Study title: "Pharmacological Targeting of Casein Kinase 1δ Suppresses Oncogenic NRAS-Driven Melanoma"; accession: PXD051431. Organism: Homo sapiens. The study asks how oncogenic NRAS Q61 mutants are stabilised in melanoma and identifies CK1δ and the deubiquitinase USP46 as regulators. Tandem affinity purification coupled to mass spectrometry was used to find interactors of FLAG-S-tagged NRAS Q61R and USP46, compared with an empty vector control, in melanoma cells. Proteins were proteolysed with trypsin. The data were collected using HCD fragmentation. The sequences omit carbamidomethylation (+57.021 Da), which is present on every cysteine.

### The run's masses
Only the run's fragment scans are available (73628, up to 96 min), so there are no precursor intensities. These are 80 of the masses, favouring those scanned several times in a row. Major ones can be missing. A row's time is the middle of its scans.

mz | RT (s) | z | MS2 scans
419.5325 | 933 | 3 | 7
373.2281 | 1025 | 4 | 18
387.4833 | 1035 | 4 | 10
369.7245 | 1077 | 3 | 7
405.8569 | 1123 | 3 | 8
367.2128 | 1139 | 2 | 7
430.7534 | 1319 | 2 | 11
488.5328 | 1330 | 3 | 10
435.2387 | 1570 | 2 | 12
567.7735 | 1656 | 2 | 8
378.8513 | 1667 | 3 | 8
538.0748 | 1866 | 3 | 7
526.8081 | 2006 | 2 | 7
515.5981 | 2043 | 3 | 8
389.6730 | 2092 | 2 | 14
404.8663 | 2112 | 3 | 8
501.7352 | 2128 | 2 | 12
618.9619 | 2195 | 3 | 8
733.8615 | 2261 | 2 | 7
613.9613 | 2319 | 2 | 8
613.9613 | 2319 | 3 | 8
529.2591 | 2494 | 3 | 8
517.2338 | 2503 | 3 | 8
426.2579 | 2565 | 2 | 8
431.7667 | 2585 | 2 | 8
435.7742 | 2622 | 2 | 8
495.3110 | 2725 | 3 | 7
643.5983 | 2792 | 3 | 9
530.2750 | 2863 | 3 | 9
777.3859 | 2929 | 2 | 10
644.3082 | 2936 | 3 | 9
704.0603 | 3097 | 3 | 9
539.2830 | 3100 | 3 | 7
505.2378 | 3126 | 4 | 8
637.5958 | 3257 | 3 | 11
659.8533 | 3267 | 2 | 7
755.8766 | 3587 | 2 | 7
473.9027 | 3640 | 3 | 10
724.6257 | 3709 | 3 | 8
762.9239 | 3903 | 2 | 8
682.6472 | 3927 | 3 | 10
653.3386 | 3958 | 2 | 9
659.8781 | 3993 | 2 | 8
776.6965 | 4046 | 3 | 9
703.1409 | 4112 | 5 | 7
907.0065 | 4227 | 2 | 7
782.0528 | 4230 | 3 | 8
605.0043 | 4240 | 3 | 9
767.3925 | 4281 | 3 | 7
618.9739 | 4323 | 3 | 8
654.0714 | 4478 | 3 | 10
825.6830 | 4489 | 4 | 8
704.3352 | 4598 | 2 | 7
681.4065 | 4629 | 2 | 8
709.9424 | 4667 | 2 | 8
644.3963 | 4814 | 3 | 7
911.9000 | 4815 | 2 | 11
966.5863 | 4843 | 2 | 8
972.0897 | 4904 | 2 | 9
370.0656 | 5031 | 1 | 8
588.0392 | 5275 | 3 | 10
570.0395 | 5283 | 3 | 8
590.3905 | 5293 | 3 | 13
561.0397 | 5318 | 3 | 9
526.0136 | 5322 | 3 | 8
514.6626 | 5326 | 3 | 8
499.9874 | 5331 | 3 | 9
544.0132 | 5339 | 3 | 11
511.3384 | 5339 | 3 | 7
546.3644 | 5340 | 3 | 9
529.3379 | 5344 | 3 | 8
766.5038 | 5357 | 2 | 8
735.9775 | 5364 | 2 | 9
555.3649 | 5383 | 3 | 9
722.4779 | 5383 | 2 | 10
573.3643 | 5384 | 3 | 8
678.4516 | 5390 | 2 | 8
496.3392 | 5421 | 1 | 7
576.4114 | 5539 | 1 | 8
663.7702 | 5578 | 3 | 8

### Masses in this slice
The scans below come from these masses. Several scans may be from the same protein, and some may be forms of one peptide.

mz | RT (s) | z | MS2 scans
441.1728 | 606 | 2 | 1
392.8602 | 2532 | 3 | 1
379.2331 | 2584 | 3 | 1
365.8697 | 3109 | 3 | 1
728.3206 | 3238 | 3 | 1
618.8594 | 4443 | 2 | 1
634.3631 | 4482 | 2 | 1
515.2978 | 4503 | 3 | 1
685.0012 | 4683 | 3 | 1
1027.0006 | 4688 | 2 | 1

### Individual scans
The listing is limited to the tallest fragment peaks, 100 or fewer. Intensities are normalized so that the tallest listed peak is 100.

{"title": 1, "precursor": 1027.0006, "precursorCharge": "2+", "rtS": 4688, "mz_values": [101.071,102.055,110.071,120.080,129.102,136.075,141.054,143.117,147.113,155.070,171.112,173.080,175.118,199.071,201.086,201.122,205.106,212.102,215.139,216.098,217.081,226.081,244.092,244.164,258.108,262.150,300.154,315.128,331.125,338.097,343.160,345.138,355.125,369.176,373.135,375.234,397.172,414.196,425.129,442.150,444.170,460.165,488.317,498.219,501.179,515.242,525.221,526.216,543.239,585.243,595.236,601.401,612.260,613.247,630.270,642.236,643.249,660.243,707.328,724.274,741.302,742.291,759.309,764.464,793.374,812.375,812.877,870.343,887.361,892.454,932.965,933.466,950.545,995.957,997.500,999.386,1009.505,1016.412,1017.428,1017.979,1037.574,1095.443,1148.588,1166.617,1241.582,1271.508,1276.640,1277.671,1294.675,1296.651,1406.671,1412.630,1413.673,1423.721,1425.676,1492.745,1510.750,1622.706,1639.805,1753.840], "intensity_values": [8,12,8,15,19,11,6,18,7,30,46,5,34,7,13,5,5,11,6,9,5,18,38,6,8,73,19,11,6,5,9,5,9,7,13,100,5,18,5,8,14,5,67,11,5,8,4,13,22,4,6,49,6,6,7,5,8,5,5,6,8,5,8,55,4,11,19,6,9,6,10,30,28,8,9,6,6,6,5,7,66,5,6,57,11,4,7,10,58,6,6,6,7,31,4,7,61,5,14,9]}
Peptide matches: {"VAENESEQESWYLLLSR": 0.99}
Protein: Insulin receptor substrate 4 (IRS4, O14654)
What each peak is:
* 101.07 = imm(Q)
* 102.06 = imm(E)
* 136.08 = imm(Y)
* 143.12 = a2
* 171.11 = b2
* 175.12 = y1
* 199.07 = ES-18 internal
* 201.09 = AE internal
* 201.12 = LS internal
* 216.10 = EN-28 internal
* 217.08 = ES internal
* 226.08 = EN-18 internal
* 244.09 = EN internal
* 258.11 = EQ internal
* 262.15 = y2
* 300.15 = b3
* 315.13 = AEN internal
* 331.13 = NES internal
* 345.14 = SEQ internal
* 355.13 = ENE-18 internal
* 373.14 = ENE internal
* 375.23 = y3
* 397.17 = b4-17
* 414.20 = b4
* 444.17 = AENE internal
* 460.17 = ENES internal
* 488.32 = y4
* 515.24 = a5
* 526.22 = b5-17
* 543.24 = b5
* 601.40 = y5
* 612.26 = b6-18
* 613.25 = b6-17
* 630.27 = b6
* 741.30 = b7-18
* 742.29 = b7-17
* 759.31 = b7
* 764.46 = y6
* 870.34 = b8-17
* 950.55 = y7
* 999.39 = b9-17
* 1016.41 = b9
* 1017.98 = p-18^2
* 1037.57 = y8
* 1166.62 = y9
* 1271.51 = b11-18
* 1294.68 = y10
* 1423.72 = y11
* 1492.75 = y12-18
* 1510.75 = y12
* 1639.81 = y13
* 1753.84 = y14

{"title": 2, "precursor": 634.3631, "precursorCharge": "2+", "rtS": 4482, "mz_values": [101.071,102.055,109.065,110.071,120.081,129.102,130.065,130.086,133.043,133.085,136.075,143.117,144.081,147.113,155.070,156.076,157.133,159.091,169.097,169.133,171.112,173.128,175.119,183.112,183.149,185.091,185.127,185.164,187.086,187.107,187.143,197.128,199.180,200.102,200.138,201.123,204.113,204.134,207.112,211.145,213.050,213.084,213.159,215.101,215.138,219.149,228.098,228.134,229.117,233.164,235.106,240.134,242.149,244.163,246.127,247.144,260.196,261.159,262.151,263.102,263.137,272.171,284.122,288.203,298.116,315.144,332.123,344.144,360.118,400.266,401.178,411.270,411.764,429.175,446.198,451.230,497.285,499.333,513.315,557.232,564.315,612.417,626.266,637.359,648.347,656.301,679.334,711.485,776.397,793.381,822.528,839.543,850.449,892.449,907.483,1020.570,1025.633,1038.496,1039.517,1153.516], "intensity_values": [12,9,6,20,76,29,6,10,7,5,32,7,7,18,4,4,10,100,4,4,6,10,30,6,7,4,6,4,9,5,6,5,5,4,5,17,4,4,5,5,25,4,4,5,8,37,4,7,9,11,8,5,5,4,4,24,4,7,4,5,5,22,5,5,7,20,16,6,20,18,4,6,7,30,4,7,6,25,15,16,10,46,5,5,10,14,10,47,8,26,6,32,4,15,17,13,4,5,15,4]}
Peptide matches: {"[Formyl]-DVWQVIVKPR": 0.85, "other": 0.15}
Protein: Insulin receptor substrate 4 (IRS4, O14654)
What each peak is:
* 101.07 = imm(Q)
* 159.09 = imm(W)
* 175.12 = y1
* 215.10 = a2
* 272.17 = y2
* 400.27 = y3
* 401.18 = a3
* 411.76 = y7-17^2
* 429.18 = b3
* 499.33 = y4
* 513.32 = y8^2
* 557.23 = b4
* 612.42 = y5
* 656.30 = b5
* 711.49 = y6
* 839.54 = y7
* 850.45 = b7-18

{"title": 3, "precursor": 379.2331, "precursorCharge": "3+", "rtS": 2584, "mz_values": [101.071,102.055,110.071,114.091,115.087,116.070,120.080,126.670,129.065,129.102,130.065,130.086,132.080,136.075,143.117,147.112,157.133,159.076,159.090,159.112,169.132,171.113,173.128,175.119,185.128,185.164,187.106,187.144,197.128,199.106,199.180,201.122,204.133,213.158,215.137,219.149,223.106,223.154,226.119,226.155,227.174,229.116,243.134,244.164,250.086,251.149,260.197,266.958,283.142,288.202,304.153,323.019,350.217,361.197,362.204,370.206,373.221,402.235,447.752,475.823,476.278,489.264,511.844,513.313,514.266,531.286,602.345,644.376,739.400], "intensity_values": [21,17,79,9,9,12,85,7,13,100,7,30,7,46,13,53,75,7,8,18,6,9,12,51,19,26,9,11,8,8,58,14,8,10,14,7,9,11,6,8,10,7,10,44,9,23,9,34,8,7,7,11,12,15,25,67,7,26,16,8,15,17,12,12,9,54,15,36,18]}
Peptide matches: {"AIVIHISPGTK": 0.99}
Protein: Interferon alpha/beta receptor 1 (IFNAR1, P17181)
What each peak is:
* 110.07 = imm(H)
* 116.07 = y2-17^2
* 129.10 = y1-18
* 130.09 = y1-17
* 147.11 = y1
* 157.13 = a2
* 185.13 = b2
* 350.22 = VIH internal
* 361.20 = y7-18^2
* 370.21 = y7^2
* 373.22 = p-18^3
* 402.24 = y4
* 476.28 = y9^2
* 489.26 = y5
* 602.35 = y6
* 739.40 = y7

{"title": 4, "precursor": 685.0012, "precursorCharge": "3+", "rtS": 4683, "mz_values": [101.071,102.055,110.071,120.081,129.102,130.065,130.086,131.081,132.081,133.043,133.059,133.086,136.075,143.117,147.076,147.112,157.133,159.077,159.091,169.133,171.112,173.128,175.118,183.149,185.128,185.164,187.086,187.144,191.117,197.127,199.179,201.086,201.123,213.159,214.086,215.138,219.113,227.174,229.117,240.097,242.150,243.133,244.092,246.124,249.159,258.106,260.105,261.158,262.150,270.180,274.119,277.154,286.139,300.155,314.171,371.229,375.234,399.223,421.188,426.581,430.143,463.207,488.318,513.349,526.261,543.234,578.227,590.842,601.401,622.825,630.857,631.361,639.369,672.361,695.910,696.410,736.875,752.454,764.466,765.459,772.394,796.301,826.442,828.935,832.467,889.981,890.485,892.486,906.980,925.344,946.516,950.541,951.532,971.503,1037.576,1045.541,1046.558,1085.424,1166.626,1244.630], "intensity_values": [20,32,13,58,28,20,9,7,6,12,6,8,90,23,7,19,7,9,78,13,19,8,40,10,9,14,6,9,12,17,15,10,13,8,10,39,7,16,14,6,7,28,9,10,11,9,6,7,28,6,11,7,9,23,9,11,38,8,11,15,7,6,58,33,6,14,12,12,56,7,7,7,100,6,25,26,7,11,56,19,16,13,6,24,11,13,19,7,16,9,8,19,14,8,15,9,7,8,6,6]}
Same neutral mass as scan 1, at another charge and at about the same time. The peaks in common include that scan's y2, y3, y4, y5, y6, y7, y8 and y9.
Peptide matches: {"VAENESEQESWYLLLSR": 0.99}
Protein: Insulin receptor substrate 4 (IRS4, O14654)
What each peak is:
* 101.07 = imm(Q)
* 102.06 = imm(E)
* 136.08 = imm(Y)
* 143.12 = a2
* 159.09 = imm(W)
* 171.11 = b2
* 175.12 = y1
* 262.15 = y2
* 300.16 = b3
* 375.23 = y3
* 488.32 = y4
* 543.23 = b5
* 601.40 = y5
* 764.47 = y6
* 950.54 = y7
* 1037.58 = y8
* 1166.63 = y9

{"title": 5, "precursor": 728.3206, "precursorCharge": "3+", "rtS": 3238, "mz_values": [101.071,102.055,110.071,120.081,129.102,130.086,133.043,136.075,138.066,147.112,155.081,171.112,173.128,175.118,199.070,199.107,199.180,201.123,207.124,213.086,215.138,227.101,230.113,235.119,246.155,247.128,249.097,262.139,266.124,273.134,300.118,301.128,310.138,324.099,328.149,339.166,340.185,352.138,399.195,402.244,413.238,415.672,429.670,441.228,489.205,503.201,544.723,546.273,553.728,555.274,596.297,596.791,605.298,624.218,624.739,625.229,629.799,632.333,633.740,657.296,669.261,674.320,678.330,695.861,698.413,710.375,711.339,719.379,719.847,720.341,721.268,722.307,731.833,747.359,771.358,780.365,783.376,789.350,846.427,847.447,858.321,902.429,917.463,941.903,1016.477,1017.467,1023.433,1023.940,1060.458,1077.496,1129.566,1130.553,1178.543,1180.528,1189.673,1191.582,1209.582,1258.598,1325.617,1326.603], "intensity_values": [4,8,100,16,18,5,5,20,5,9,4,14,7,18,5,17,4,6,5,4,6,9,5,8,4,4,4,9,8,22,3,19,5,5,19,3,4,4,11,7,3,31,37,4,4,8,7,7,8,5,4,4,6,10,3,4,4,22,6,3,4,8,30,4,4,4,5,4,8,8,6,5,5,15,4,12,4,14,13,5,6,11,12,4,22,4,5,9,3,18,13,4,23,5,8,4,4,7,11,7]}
Peptide matches: {"HYCYPHFTCAVDTENIR": 0.99}
Protein: Guanine nucleotide-binding protein G(s) subunit alpha isoforms short (GNAS, P63092) (or a close relative)
What each peak is:
* 102.06 = imm(E)
* 110.07 = imm(H)
* 120.08 = imm(F)
* 133.04 = imm(C(cam))
* 136.08 = imm(Y)
* 171.11 = AV internal
* 175.12 = y1
* 207.12 = PH-28 internal
* 235.12 = PH internal
* 273.13 = a2
* 301.13 = b2
* 324.10 = YC internal
* 352.14 = b5-18^2
* 402.24 = y3
* 429.67 = b6^2
* 503.20 = b7^2
* 544.72 = b8-18^2
* 553.73 = b8^2
* 624.22 = b4
* 624.74 = b9-18^2
* 632.33 = y5
* 633.74 = b9^2
* 669.26 = b10^2
* 721.27 = b5
* 722.31 = p-18^3
* 731.83 = y12^2
* 747.36 = y6
* 771.36 = y13-18^2
* 780.37 = y13^2
* 846.43 = y7
* 858.32 = b6
* 917.46 = y8
* 941.90 = y15^2
* 1023.43 = y16^2
* 1023.94 = y16^2 13C
* 1060.46 = y9-17
* 1077.50 = y9
* 1178.54 = y10
* 1325.62 = y11
Probable co-eluting peptide: TPELNLDQFHDK/2 at m/z 728.86, with y1 147.11, b2 199.11, y2 262.14, b3 328.15, y3 399.20, b5 555.27, y5 674.32, y6 789.35, y7 902.43, y8 1016.48, y10 1258.60

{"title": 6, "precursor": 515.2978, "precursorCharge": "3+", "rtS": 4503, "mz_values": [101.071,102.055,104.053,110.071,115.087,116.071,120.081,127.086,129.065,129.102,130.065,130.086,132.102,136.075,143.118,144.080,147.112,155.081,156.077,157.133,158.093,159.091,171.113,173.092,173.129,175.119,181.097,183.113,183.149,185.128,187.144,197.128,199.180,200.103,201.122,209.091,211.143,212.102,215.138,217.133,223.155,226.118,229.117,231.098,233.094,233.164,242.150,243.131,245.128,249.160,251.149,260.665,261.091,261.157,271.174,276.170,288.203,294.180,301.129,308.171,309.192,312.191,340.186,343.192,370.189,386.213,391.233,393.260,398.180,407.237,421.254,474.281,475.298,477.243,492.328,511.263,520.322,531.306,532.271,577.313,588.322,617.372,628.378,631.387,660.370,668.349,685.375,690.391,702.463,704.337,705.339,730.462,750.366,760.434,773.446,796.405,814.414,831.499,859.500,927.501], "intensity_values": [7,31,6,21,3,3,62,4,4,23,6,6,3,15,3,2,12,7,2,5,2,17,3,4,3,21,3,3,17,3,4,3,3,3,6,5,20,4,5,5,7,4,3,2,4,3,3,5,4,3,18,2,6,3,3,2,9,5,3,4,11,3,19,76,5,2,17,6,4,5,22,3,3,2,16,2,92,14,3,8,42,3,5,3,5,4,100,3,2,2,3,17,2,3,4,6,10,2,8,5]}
Peptide matches: {"HLGLVPLEPGGWLR": 0.99}
Protein: Insulin receptor substrate 4 (IRS4, O14654)
What each peak is:
* 102.06 = imm(E)
* 110.07 = imm(H)
* 127.09 = PG-28 internal
* 143.12 = LG-28 internal
* 155.08 = PG internal
* 158.09 = y1-17
* 159.09 = imm(W)
* 171.11 = LG internal
* 175.12 = y1
* 183.15 = PL-28 internal
* 197.13 = VP internal
* 211.14 = PL internal
* 212.10 = PGG internal
* 215.14 = LE-28 internal
* 223.16 = a2
* 243.13 = LE internal
* 251.15 = b2
* 260.67 = b5^2
* 271.17 = y2-17
* 288.20 = y2
* 301.13 = GGW internal
* 308.17 = b3
* 309.19 = b6^2
* 340.19 = PLE internal
* 343.19 = y6^2
* 393.26 = a4
* 398.18 = PGGW internal
* 421.25 = b4
* 474.28 = y3
* 492.33 = a5
* 511.26 = PGGWL internal
* 520.32 = b5
* 531.31 = y4
* 588.32 = y5
* 617.37 = b6
* 668.35 = y6-17
* 685.38 = y6
* 702.46 = a7
* 730.46 = b7
* 796.41 = y7-18
* 814.41 = y7
* 859.50 = b8
* 927.50 = y8

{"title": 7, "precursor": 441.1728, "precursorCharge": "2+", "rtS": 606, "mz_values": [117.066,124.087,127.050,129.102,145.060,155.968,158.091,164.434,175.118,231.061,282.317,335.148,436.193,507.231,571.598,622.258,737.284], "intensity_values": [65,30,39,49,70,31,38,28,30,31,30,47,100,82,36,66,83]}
Peptide matches: {"GSDDATCR": 0.99}
Protein: Guanine nucleotide-binding protein G(I)/G(S)/G(T) subunit beta-1 (GNB1, P62873) (or a close relative)
What each peak is:
* 117.07 = a2
* 127.05 = b2-18
* 145.06 = b2
* 158.09 = y1-17
* 175.12 = y1
* 231.06 = DD internal
* 335.15 = y2
* 436.19 = y3
* 507.23 = y4
* 622.26 = y5
* 737.28 = y6

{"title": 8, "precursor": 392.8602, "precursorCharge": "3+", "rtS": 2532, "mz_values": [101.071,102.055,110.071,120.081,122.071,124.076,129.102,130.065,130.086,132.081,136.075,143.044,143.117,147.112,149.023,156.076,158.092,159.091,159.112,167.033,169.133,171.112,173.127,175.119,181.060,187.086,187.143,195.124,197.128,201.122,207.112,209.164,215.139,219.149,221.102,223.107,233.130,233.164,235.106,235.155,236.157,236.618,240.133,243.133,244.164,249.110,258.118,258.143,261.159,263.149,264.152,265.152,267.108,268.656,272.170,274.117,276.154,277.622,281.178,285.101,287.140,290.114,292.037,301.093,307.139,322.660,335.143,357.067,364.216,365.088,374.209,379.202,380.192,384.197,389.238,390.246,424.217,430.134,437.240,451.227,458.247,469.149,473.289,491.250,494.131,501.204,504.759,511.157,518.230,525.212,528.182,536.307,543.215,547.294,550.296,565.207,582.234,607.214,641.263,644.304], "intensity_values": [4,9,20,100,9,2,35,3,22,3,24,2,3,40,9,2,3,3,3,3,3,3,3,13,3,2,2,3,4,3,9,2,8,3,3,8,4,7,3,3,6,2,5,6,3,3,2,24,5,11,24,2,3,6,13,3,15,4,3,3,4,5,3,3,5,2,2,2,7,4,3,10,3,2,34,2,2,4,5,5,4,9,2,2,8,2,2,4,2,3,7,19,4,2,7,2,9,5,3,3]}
Peptide matches: {"NM[Oxidation]HELFLEK": 0.99}
Protein: Insulin receptor substrate 4 (IRS4, O14654)
What each peak is:
* 102.06 = imm(E)
* 110.07 = imm(H)
* 120.08 = imm(F)
* 129.10 = y1-18
* 130.09 = y1-17
* 147.11 = y1
* 195.12 = y3^2
* 215.14 = EL-28 internal
* 233.16 = LF-28 internal
* 243.13 = EL internal
* 258.14 = y2-18
* 261.16 = LF internal
* 267.11 = HE internal
* 268.66 = y4^2
* 276.15 = y2
* 285.10 = M[Oxidation]H internal
* 335.14 = b3-64
* 380.19 = HEL internal
* 389.24 = y3
* 458.25 = y7^2
* 511.16 = b4-17
* 528.18 = b4
* 536.31 = y4
* 641.26 = b5

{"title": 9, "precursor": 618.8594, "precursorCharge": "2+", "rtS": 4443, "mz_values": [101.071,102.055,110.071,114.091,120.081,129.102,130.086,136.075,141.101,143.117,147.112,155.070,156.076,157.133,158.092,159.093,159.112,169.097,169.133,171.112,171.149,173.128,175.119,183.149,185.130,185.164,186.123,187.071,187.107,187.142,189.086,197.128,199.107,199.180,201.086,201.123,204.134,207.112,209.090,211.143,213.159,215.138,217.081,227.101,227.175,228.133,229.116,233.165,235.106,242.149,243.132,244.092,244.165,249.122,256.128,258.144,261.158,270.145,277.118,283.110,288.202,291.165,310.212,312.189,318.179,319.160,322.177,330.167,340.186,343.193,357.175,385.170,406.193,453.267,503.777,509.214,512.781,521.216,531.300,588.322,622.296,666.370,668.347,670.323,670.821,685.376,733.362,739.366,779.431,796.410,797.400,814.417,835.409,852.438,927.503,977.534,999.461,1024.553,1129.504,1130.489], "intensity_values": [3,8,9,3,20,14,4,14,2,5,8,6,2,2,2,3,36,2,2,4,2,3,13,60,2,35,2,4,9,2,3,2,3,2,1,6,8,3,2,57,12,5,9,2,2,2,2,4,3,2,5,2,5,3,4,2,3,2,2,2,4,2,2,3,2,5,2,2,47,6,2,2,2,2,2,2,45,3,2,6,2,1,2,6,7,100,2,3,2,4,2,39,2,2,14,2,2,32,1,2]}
Compared with scan 6, the neutral mass is about 307.17 Da lighter. Recurring here: scan 6's y1, y2, y4, y5, y6, y6^2, y7 and y8. Shifted by that mass: that scan's b5 to 213.16 (b2 here), b6 to 310.21 (b3 here).
Peptide matches: {"LVPLEPGGWLR": 0.99}
Protein: Insulin receptor substrate 4 (IRS4, O14654)
What each peak is:
* 102.06 = imm(E)
* 158.09 = y1-17
* 159.09 = imm(W)
* 169.13 = VP-28 internal
* 175.12 = y1
* 183.15 = PL-28 internal
* 185.16 = a2
* 197.13 = VP internal
* 199.11 = EP-28 internal
* 209.09 = EP-18 internal
* 211.14 = PL internal
* 213.16 = b2
* 215.14 = LE-28 internal
* 227.10 = EP internal
* 243.13 = LE internal
* 288.20 = y2
* 310.21 = b3
* 322.18 = PLE-18 internal
* 340.19 = PLE internal
* 343.19 = y6^2
* 503.78 = y9-18^2
* 512.78 = y9^2
* 531.30 = y4
* 588.32 = y5
* 668.35 = y6-17
* 685.38 = y6
* 796.41 = y7-18
* 814.42 = y7
* 927.50 = y8
* 1024.55 = y9

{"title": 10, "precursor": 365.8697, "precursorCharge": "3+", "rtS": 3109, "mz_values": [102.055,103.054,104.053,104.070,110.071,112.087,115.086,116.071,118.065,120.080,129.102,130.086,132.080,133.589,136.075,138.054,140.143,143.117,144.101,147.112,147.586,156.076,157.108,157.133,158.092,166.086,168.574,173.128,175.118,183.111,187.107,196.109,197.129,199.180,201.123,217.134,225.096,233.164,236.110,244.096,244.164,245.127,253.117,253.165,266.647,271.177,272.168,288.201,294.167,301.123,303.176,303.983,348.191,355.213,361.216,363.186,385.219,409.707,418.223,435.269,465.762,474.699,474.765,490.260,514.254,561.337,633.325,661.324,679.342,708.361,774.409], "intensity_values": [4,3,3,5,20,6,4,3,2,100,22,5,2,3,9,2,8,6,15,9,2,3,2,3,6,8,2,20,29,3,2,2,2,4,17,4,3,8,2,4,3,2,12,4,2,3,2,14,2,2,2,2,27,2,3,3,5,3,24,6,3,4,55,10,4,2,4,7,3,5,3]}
Peptide matches: {"FIRDEFLR": 0.99}
Protein: Guanine nucleotide-binding protein G(s) subunit alpha isoforms short (GNAS, P63092)
What each peak is:
* 102.06 = imm(E)
* 112.09 = imm(R-17)
* 120.08 = imm(F)
* 157.11 = y1-18
* 158.09 = y1-17
* 175.12 = y1
* 233.16 = a2
* 266.65 = b4^2
* 271.18 = y2-17
* 288.20 = y2
* 385.22 = IRD internal
* 409.71 = y6-17^2
* 418.22 = y6^2
* 435.27 = y3
* 465.76 = y7-18^2
* 474.77 = y7^2
* 661.32 = b5
* 679.34 = y5

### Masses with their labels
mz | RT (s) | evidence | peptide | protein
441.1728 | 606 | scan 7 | GSDDATCR | GNB1 (or a close relative)
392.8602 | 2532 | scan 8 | NM[Oxidation]HELFLEK | IRS4
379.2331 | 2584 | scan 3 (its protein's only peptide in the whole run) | AIVIHISPGTK | IFNAR1 (rests on one peptide)
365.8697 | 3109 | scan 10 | FIRDEFLR | GNAS
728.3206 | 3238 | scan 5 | HYCYPHFTCAVDTENIR | GNAS (or a close relative)
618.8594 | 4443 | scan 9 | LVPLEPGGWLR | IRS4
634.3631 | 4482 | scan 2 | [Formyl]-DVWQVIVKPR | IRS4
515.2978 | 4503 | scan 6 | HLGLVPLEPGGWLR | IRS4
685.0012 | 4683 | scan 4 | VAENESEQESWYLLLSR | IRS4
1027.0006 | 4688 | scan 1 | VAENESEQESWYLLLSR | IRS4

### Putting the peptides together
- Scans 1, 2, 4, 6, 8 and 9: 5 peptides of Insulin receptor substrate 4 (IRS4, O14654). These scans cover residues 180-196, 233-242, 319-327 and 360-373 of its 1257 residues.
- Scans 5 and 10: 2 peptides of Guanine nucleotide-binding protein G(s) subunit alpha isoforms short (GNAS, P63092). These scans cover residues 340-347 and 357-373 of its 394 residues. 1 of the peptides could also come from a close relative.